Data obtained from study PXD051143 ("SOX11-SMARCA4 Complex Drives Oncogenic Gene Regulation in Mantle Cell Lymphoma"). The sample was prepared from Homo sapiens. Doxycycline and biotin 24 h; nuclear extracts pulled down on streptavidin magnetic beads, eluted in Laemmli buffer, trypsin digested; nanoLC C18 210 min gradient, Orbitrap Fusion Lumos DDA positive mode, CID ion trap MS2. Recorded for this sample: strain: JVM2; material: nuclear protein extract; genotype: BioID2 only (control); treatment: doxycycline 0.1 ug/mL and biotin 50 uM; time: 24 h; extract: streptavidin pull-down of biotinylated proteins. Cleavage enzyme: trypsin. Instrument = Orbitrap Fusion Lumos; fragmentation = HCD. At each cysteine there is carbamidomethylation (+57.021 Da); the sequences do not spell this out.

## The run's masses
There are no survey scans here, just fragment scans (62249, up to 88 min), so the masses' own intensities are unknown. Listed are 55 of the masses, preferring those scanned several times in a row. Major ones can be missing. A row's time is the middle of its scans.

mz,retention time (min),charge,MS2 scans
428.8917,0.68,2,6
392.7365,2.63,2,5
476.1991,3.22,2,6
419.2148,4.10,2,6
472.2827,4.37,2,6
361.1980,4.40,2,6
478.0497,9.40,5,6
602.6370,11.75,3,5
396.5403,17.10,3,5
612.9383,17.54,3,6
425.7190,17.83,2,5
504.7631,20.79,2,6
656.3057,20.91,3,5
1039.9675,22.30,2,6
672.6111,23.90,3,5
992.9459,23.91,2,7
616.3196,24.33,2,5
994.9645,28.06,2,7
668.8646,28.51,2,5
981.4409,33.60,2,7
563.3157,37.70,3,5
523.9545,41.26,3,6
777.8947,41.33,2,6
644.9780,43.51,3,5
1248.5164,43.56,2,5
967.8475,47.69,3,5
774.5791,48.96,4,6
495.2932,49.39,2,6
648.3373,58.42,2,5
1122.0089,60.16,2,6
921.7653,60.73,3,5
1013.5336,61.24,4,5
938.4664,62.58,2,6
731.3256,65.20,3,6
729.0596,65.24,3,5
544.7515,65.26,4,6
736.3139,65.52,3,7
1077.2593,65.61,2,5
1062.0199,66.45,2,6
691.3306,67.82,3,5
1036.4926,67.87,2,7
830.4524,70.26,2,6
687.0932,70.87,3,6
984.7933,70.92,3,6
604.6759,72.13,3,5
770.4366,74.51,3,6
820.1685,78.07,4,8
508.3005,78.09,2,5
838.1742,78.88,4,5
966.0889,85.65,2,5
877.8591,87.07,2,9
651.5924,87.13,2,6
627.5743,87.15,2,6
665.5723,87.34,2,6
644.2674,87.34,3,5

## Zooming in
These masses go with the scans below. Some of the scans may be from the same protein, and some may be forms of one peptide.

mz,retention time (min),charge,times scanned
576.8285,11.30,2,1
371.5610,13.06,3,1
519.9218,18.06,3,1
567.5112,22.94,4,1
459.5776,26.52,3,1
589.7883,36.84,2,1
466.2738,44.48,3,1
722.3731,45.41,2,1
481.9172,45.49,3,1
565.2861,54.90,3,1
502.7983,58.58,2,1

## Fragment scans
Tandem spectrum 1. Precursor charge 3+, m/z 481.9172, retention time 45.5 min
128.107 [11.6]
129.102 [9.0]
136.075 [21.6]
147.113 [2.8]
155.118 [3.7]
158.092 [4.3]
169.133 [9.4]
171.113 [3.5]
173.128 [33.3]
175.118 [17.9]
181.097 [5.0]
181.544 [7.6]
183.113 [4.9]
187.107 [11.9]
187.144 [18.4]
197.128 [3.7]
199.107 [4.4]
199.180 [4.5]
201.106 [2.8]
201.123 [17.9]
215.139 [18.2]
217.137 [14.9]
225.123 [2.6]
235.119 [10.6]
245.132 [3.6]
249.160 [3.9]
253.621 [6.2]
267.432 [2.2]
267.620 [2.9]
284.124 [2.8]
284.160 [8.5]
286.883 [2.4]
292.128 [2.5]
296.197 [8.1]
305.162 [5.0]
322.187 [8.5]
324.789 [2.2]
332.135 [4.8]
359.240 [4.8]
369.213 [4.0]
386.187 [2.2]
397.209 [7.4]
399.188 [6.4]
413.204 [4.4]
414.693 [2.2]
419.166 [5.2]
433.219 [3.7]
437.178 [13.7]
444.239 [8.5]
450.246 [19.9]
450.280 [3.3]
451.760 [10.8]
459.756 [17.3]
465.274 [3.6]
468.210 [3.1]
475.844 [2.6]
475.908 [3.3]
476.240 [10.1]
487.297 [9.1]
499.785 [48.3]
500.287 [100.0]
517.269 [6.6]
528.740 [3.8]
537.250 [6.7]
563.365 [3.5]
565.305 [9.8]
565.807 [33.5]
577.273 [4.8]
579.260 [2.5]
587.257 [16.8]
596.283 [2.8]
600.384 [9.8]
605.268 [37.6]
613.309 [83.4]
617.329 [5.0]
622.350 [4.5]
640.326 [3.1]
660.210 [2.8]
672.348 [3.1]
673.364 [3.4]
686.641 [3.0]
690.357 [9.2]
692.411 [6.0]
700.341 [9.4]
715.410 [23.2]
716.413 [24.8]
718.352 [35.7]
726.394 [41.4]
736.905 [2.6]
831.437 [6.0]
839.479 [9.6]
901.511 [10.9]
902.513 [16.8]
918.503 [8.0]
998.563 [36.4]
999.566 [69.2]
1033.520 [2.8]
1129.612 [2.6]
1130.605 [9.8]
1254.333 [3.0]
Fragment ions: 175.118 -> y1, 322.187 -> y2, 450.246 -> y3, 613.309 -> y4, 726.394 -> y5, 839.479 -> y6, 235.119 -> b2, 437.178 -> b4, 267.620 -> b5++, 605.268 -> b6, 718.352 -> b7, 831.437 -> b8, 158.092 -> y1-NH3, 305.162 -> y2-NH3, 433.219 -> y3-NH3, 596.283 -> y4-NH3, 332.135 -> b3-H2O, 419.166 -> b4-H2O, 587.257 -> b6-H2O, 700.341 -> b7-H2O, 577.273 -> a6, 690.357 -> a7, 476.240 -> parent-NH3+++, 369.213 -> internal-SPAL, 468.210 -> internal-PDSPA, 136.075 -> Imm-Y
Putative peptide: HPDSPALLYQFR (confidence 99%)

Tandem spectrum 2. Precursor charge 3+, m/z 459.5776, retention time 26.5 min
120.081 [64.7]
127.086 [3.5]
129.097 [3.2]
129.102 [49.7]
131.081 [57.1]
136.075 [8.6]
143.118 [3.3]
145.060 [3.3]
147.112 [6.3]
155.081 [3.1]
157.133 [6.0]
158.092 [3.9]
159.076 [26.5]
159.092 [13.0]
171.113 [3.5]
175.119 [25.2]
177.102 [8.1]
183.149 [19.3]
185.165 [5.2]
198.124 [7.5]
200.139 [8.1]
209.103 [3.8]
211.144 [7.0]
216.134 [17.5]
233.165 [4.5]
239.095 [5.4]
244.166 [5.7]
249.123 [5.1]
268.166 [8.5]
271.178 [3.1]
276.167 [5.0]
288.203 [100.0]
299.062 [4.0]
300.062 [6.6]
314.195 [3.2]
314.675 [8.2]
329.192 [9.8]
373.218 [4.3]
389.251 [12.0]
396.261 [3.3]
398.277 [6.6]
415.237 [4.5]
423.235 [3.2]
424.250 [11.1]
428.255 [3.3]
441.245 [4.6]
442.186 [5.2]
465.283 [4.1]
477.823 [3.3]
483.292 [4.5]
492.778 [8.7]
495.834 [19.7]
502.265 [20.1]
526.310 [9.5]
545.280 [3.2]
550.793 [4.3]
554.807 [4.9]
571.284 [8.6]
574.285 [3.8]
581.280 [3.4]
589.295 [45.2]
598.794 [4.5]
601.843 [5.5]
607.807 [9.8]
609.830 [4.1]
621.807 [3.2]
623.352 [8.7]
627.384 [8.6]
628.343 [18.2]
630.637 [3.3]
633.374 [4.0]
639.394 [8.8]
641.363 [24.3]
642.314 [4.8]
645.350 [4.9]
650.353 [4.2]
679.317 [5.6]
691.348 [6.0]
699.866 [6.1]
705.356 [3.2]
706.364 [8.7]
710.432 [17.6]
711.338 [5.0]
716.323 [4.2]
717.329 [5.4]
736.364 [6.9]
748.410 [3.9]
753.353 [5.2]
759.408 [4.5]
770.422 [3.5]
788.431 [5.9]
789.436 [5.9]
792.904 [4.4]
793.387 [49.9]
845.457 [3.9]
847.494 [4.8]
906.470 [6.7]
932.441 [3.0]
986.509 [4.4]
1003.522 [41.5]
Fragment ions: 175.119 -> y1, 288.203 -> y2, 589.295 -> y5, 736.364 -> y6, 793.387 -> y7, 906.470 -> y8, 1003.522 -> y9, 502.265 -> y9++, 609.830 -> y11++, 645.350 -> y12++, 159.076 -> b2, 641.363 -> b7, 788.431 -> b8, 158.092 -> y1-NH3, 271.178 -> y2-NH3, 571.284 -> y5-H2O, 623.352 -> b7-H2O, 770.422 -> b8-H2O, 131.081 -> a2, 143.118 -> internal-IG-CO, 171.113 -> internal-IG, 183.149 -> internal-PI-CO, 211.144 -> internal-PI, 268.166 -> internal-PIG, 396.261 -> internal-KPIG, 415.237 -> internal-PIGF, 120.081 -> Imm-F, 789.436 -> b8 M+1
Putative peptide: SASKPIGFEGDLR (confidence 99%)
Probable second peptide in the scan: KSGVSDHWALDDHHALHLTR, 5+, precursor 459.83. Ions: 216.134 -> b2, 276.167 -> y2, 389.251 -> y3, 526.310 -> y4, 574.285 -> b6, 639.394 -> y5, 710.432 -> y6, 711.338 -> b7, 847.494 -> y7

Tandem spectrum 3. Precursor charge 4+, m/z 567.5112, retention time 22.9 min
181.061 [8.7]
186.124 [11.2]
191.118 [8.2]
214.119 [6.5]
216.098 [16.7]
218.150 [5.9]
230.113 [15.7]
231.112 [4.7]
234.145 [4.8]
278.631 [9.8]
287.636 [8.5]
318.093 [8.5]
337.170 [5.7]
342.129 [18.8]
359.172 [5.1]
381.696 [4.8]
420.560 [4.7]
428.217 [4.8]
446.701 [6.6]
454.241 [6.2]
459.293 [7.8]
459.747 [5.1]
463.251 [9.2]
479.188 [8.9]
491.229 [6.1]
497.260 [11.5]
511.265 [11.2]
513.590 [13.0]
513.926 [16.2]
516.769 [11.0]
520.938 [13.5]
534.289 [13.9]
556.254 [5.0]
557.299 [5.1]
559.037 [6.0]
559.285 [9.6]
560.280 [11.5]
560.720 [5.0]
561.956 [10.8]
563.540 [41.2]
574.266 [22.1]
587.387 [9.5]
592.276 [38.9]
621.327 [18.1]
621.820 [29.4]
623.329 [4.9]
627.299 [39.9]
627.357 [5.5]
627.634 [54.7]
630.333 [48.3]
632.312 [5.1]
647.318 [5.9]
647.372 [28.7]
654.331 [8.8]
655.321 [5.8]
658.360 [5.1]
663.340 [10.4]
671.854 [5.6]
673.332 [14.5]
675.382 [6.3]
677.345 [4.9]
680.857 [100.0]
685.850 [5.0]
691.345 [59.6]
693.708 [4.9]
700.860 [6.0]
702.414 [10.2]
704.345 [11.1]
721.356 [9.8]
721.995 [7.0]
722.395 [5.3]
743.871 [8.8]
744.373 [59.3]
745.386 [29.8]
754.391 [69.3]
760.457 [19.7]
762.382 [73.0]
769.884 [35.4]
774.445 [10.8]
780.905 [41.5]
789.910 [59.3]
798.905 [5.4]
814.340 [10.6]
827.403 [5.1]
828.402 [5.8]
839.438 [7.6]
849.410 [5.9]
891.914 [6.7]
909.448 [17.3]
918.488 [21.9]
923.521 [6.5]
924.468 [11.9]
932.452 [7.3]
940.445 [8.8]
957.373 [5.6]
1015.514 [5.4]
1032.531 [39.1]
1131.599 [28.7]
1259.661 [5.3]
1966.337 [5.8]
Fragment ions: 234.145 -> y2, 463.251 -> y4, 534.289 -> y5, 647.372 -> y6, 760.457 -> y7, 923.521 -> y8, 721.356 -> y12++, 769.884 -> y13++, 513.590 -> y13+++, 827.403 -> y14++, 891.914 -> y15++, 940.445 -> y16++, 627.299 -> y16+++, 216.098 -> b2, 513.926 -> y13+++ M+1, 627.634 -> y16+++ M+1
Putative peptide: SQGDPEDPHDEHYLLATQSK (confidence 99%)
Probable second peptide in the scan: KTCTTVAFTQVNSEDKGALAK, 4+, precursor 568.04. Ions: 218.150 -> y2, 459.293 -> y5, 491.229 -> b4, 587.387 -> y6, 592.276 -> b5, 691.345 -> b6, 702.414 -> y7, 762.382 -> b7, 909.448 -> b8, 918.488 -> y9, 1032.531 -> y10, 1131.599 -> y11, 1259.661 -> y12

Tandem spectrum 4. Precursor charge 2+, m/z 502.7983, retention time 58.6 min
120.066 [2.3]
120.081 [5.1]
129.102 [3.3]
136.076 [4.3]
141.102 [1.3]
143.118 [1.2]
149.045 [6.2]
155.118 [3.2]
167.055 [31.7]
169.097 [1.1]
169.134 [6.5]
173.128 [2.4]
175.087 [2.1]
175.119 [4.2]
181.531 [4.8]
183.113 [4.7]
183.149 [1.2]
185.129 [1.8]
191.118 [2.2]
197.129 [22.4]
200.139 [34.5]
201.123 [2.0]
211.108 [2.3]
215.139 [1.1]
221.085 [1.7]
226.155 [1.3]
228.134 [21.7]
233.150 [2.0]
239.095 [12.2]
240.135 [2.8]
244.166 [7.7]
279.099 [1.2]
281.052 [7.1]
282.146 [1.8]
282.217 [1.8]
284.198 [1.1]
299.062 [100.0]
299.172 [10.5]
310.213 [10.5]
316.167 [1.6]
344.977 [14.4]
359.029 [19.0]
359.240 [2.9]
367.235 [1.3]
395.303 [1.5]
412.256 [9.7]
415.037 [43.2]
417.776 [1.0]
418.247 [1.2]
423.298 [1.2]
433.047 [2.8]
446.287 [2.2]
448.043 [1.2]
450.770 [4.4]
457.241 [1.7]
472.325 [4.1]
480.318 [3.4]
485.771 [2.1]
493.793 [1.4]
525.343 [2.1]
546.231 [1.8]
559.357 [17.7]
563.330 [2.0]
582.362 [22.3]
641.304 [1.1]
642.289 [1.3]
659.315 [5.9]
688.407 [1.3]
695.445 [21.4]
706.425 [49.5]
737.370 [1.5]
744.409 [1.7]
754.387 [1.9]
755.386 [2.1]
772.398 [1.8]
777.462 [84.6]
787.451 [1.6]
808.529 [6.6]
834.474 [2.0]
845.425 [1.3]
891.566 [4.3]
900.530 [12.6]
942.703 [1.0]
Fragment ions: 175.119 -> y1, 359.240 -> y3, 472.325 -> y4, 559.357 -> y5, 706.425 -> y6, 777.462 -> y7, 228.134 -> b2, 299.172 -> b3, 211.108 -> b2-NH3, 282.146 -> b3-NH3, 200.139 -> a2, 493.793 -> parent-H2O++, 120.081 -> Imm-F
Putative peptide: NLAFSLALR (confidence 99%)

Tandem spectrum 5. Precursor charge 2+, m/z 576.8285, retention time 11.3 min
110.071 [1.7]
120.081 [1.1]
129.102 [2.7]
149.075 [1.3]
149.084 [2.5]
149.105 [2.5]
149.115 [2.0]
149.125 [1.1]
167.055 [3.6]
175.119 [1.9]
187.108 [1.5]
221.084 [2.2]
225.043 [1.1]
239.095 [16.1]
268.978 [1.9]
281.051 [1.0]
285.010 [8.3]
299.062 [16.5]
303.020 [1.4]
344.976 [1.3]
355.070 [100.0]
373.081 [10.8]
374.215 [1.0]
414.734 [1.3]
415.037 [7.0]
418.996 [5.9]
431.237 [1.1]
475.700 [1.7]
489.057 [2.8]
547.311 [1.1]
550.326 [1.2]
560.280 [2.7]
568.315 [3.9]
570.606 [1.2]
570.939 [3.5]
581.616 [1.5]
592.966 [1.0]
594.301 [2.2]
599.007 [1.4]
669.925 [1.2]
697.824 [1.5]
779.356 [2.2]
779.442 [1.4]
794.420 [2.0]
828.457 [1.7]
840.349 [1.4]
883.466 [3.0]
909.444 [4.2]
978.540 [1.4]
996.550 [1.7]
Fragment ions: 175.119 -> y1, 374.215 -> y3, 883.466 -> y8, 996.550 -> y9, 779.442 -> b7, 978.540 -> b9, 568.315 -> parent-NH3++
Putative peptide: RIPVSPEQAR (confidence 90%)

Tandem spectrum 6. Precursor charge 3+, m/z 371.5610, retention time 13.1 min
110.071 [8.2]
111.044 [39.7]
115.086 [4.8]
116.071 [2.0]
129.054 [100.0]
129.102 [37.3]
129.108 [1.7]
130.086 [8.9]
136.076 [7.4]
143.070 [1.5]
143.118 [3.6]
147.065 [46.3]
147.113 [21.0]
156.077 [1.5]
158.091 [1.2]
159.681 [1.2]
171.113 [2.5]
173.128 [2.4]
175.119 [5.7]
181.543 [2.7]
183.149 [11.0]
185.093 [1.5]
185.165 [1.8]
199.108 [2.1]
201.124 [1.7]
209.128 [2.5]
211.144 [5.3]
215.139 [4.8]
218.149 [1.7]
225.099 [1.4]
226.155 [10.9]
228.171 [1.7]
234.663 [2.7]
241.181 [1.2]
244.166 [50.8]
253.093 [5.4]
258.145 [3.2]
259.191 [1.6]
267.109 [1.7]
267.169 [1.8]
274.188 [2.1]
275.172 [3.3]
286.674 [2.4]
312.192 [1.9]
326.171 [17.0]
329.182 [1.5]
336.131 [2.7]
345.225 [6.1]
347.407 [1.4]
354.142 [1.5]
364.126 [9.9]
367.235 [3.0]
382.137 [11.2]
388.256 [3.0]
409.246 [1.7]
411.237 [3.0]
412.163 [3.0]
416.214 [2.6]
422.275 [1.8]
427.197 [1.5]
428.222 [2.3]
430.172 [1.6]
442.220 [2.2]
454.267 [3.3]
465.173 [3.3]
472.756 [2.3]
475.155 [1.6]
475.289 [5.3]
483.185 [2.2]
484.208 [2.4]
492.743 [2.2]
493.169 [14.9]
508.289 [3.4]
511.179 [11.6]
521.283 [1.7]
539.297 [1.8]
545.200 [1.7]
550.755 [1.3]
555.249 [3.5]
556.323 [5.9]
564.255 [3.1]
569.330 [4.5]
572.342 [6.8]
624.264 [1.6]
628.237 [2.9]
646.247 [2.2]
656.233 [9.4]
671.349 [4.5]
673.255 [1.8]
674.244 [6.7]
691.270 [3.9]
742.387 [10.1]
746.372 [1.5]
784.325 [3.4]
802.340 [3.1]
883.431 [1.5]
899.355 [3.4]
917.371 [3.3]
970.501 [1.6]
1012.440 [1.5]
Fragment ions: 147.113 -> y1, 218.149 -> y2, 275.172 -> y3, 388.256 -> y4, 475.289 -> y5, 572.342 -> y6, 286.674 -> y6++, 129.102 -> y1-H2O, 130.086 -> y1-NH3, 201.124 -> y2-NH3, 258.145 -> y3-NH3, 422.275 -> b4-H2O
Putative peptide: TKPLTPSIGAK (confidence 90%)

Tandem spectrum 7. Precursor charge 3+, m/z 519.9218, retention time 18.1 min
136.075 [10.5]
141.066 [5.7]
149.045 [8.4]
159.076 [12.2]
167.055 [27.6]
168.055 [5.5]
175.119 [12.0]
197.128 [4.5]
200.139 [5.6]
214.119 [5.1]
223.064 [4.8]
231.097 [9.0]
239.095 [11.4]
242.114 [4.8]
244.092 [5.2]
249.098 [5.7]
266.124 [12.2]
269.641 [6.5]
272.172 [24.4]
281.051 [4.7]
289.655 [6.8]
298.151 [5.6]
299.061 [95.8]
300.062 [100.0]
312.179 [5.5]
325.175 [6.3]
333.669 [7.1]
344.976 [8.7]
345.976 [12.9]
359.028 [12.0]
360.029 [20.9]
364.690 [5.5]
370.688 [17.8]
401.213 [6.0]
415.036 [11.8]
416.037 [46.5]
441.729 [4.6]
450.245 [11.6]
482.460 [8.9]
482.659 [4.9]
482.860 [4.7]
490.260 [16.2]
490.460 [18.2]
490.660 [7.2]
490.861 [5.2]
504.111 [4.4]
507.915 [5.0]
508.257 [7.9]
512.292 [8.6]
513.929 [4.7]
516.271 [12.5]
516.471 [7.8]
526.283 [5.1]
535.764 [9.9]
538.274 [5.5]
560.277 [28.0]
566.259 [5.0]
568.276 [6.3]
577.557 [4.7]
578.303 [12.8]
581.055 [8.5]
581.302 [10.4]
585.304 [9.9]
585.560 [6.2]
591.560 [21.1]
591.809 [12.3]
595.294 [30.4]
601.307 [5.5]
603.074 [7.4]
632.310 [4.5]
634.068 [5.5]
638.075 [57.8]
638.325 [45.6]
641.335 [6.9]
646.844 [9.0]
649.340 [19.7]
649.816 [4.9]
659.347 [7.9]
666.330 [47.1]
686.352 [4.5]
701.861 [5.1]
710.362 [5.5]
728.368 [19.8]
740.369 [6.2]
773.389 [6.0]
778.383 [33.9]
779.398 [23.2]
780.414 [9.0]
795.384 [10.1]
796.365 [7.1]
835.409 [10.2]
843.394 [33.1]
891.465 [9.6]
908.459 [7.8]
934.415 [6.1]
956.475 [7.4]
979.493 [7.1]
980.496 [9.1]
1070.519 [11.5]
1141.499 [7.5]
Fragment ions: 175.119 -> y1, 312.179 -> y2, 512.292 -> y4, 641.335 -> y5, 728.368 -> y6, 364.690 -> y6++, 843.394 -> y7, 956.475 -> y8, 1070.519 -> y9, 535.764 -> y9++, 585.304 -> y10++, 649.816 -> y11++, 159.076 -> b2, 710.362 -> y6-H2O, 141.066 -> b2-H2O, 242.114 -> b3-H2O
Putative peptide: GTTEVNIDSETVHR (confidence 90%)
Probable second peptide in the scan: HQALQAEIAGHEPR, 3+, precursor 519.60. Ions: 266.124 -> b2, 272.172 -> y2, 401.213 -> y3, 450.245 -> b4, 538.274 -> y4, 578.303 -> b5, 595.294 -> y5, 649.340 -> b6, 666.330 -> y6, 778.383 -> b7, 891.465 -> b8, 908.459 -> y8, 979.493 -> y9

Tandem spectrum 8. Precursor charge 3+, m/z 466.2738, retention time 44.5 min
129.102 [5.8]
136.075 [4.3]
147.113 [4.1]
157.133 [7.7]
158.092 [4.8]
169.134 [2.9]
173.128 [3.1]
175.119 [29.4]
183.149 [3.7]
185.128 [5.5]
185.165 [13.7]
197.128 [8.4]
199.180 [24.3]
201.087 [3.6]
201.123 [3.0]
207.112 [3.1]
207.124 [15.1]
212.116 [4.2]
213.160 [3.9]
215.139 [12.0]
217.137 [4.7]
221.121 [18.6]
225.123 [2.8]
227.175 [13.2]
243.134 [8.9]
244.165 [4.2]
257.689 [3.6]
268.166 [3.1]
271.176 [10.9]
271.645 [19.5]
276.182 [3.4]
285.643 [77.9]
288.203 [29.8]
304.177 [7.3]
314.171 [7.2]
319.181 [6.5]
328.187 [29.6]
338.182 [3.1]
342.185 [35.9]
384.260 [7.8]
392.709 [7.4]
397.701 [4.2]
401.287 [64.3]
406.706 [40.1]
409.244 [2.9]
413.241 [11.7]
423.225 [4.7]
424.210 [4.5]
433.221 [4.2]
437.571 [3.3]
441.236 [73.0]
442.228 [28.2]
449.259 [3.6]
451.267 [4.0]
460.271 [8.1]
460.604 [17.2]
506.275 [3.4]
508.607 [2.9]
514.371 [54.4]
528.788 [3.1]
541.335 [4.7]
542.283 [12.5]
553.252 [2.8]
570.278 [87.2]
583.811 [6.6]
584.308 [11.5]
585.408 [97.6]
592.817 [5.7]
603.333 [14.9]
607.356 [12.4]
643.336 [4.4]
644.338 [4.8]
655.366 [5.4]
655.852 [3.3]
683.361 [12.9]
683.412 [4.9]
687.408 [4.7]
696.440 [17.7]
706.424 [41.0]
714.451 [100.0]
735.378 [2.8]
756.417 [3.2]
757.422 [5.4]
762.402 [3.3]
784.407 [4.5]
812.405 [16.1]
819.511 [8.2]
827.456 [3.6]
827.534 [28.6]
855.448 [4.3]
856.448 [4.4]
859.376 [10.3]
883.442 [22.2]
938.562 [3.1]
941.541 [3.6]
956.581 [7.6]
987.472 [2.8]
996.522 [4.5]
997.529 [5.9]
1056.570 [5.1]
Fragment ions: 175.119 -> y1, 288.203 -> y2, 401.287 -> y3, 514.371 -> y4, 257.689 -> y4++, 585.408 -> y5, 714.451 -> y6, 827.534 -> y7, 956.581 -> y8, 304.177 -> b2, 441.236 -> b3, 221.121 -> b3++, 570.278 -> b4, 285.643 -> b4++, 683.361 -> b5, 342.185 -> b5++, 812.405 -> b6, 406.706 -> b6++, 883.442 -> b7, 442.228 -> b7++, 996.522 -> b8, 158.092 -> y1-NH3, 271.176 -> y2-NH3, 384.260 -> y3-NH3, 696.440 -> y6-H2O, 938.562 -> y8-H2O, 423.225 -> b3-H2O, 424.210 -> b3-NH3, 212.116 -> b3-H2O++, 553.252 -> b4-NH3, 397.701 -> b6-H2O++, 433.221 -> b7-H2O++, 603.333 -> b10-NH3++, 276.182 -> a2, 413.241 -> a3, 542.283 -> a4, 655.366 -> a5, 784.407 -> a6, 855.448 -> a7, 460.271 -> parent-H2O+++, 157.133 -> internal-AI-CO, 185.128 -> internal-AI, 199.180 -> internal-II-CO, 201.087 -> internal-EA, 215.139 -> internal-EL-CO, 225.123 -> internal-EL-H2O, 227.175 -> internal-II, 243.134 -> internal-EL, 314.171 -> internal-LEA, 856.448 -> a7 M+1
Putative peptide: RFHELEAIILR (confidence 99%)

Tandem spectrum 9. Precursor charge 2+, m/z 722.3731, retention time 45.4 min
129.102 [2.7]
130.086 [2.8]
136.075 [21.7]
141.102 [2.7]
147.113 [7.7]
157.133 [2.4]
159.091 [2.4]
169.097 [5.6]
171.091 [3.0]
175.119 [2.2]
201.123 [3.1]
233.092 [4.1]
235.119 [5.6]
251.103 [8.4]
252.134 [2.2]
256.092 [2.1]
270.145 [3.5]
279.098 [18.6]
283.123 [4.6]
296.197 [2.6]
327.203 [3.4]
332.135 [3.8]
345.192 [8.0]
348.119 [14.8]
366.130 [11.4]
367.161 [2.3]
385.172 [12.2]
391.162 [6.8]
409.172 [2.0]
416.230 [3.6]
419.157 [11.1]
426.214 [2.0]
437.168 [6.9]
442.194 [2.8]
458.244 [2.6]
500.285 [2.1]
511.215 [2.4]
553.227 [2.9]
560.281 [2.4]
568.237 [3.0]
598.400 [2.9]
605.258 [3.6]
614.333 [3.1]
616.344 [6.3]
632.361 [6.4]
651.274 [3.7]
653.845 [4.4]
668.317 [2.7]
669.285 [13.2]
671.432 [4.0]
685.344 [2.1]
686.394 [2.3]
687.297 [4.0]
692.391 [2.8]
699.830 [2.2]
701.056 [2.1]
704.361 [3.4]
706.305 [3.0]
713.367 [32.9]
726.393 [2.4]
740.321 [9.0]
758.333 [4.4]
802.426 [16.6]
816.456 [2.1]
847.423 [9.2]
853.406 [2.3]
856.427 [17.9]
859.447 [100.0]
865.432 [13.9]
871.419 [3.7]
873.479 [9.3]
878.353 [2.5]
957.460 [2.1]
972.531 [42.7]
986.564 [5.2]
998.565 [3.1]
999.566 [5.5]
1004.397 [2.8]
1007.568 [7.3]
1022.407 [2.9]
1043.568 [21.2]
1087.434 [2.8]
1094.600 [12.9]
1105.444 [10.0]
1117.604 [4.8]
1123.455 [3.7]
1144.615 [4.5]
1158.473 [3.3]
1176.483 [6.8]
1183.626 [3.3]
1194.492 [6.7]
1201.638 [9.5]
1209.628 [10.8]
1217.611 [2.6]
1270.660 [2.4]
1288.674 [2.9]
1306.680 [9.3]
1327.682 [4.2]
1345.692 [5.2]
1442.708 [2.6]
The same neutral mass as scan 1, in a different charge state and at about the same time. The peaks in common include scan 1's b2, y1 and y5.
Fragment ions: 175.119 -> y1, 726.393 -> y5, 1007.568 -> y8, 1094.600 -> y9, 1209.628 -> y10, 1306.680 -> y11, 653.845 -> y11++, 235.119 -> b2, 1288.674 -> y11-H2O, 332.135 -> b3-H2O, 713.367 -> parent-H2O++, 136.075 -> Imm-Y
Putative peptide: HPDSPALLYQFR (confidence 99%)

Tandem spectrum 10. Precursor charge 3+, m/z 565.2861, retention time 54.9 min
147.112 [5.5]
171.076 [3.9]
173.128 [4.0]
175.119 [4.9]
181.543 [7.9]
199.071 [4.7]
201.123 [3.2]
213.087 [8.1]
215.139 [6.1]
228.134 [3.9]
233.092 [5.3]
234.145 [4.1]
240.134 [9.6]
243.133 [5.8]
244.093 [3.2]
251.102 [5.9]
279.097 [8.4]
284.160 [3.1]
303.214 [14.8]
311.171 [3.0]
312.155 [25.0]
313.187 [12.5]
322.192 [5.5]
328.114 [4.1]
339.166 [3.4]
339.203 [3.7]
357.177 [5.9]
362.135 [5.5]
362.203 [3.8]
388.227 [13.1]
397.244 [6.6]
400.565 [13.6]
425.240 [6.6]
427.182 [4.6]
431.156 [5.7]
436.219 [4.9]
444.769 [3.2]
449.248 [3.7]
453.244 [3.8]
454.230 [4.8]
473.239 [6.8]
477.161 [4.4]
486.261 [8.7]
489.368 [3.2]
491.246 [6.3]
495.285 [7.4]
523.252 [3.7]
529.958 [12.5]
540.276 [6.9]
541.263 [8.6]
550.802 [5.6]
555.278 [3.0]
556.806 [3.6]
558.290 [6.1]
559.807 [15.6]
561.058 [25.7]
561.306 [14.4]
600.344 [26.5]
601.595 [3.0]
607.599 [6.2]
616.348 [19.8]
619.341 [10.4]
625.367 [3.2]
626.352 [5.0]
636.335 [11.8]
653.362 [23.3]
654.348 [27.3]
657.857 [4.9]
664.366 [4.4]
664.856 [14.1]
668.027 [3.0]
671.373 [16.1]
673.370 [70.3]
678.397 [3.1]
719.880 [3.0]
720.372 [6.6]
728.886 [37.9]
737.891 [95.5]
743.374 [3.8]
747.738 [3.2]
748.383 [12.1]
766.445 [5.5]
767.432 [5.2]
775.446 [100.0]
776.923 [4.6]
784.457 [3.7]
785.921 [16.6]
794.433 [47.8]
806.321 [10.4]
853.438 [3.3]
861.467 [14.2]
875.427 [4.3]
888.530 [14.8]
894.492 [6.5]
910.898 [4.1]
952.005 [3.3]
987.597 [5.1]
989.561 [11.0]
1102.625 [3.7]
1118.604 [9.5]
Fragment ions: 175.119 -> y1, 303.214 -> y2, 678.397 -> y5, 775.446 -> y6, 388.227 -> y6++, 888.530 -> y7, 444.769 -> y7++, 987.597 -> y8, 1102.625 -> y9, 600.344 -> y10++, 657.857 -> y11++, 806.321 -> b7, 199.071 -> b2-H2O, 362.135 -> b3-H2O, 477.161 -> b4-H2O, 312.155 -> internal-PDV, 328.114 -> internal-DPD, 425.240 -> internal-PDVI, 427.182 -> internal-DPDV, 473.239 -> internal-PLFD
Putative peptide: ESYDPDVIPLFDKR (confidence 99%)

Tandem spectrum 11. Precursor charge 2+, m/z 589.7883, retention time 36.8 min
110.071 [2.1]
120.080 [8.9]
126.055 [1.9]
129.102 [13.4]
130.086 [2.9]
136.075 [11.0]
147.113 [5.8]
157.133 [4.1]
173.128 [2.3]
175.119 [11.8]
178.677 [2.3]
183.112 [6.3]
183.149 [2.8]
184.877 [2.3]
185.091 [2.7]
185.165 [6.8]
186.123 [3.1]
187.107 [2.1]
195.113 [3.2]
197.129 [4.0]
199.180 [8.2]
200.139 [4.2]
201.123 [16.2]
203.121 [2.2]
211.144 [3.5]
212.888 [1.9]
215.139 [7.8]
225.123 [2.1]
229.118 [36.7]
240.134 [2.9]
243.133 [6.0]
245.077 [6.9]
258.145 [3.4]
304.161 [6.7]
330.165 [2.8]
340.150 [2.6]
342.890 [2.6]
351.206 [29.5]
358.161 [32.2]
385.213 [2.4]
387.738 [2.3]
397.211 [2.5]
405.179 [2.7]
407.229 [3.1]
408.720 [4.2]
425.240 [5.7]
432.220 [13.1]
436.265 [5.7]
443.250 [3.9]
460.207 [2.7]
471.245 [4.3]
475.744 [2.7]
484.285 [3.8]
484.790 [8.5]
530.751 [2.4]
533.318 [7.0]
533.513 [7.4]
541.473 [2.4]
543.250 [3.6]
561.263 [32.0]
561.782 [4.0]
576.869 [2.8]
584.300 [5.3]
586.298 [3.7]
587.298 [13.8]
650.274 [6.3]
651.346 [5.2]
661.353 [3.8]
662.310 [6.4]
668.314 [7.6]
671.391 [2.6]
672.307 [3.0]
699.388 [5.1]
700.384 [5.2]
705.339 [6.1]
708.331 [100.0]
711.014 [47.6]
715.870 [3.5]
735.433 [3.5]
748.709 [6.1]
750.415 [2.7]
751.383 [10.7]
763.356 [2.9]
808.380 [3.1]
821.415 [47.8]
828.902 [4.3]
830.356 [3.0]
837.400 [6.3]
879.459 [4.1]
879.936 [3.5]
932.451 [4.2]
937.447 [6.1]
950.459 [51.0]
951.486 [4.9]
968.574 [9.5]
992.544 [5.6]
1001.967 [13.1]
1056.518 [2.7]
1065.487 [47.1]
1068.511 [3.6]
Fragment ions: 175.119 -> y1, 304.161 -> y2, 432.220 -> y3, 561.263 -> y4, 708.331 -> y5, 821.415 -> y6, 950.459 -> y7, 1065.487 -> y8, 229.118 -> b2, 358.161 -> b3, 471.245 -> b4, 543.250 -> y4-H2O, 932.451 -> y7-H2O, 340.150 -> b3-H2O, 201.123 -> a2, 330.165 -> a3, 443.250 -> a4, 215.139 -> internal-EL-CO, 225.123 -> internal-EL-H2O, 243.133 -> internal-EL, 245.077 -> internal-DE, 405.179 -> internal-FEQ, 120.080 -> Imm-F
Putative peptide: LDELFEQER (confidence 99%)

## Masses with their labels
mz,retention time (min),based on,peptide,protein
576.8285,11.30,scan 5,RIPVSPEQAR,ACTR8
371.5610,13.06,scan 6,TKPLTPSIGAK,CDK13
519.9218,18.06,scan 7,GTTEVNIDSETVHR,BOD1L1
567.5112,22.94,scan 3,SQGDPEDPHDEHYLLATQSK,ACTR8
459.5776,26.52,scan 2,SASKPIGFEGDLR,ACTR8
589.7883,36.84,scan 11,LDELFEQER,CXXC1
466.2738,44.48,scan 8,RFHELEAIILR,CXXC1
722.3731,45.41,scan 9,HPDSPALLYQFR,ACTR8
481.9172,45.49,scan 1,HPDSPALLYQFR,ACTR8
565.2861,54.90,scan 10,ESYDPDVIPLFDKR,BOD1L1
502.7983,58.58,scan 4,NLAFSLALR,INTS1

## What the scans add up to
- Scans 1, 2, 3, 5 and 9: 4 peptides of Actin-related protein 8 (ACTR8, Q9H981). These scans cover residues 128-137, 369-380, 412-431 and 444-456 of its 624 residues.
- Scans 7 and 10: 2 peptides of Biorientation of chromosomes in cell division protein 1-like 1 (BOD1L1, Q8NFC6). These scans cover residues 1227-1240 and 1294-1307 of its 3051 residues.
- Scans 8 and 11: 2 peptides of CXXC-type zinc finger protein 1 (CXXC1, Q9P0U4). These scans cover residues 450-460 and 612-620 of its 656 residues.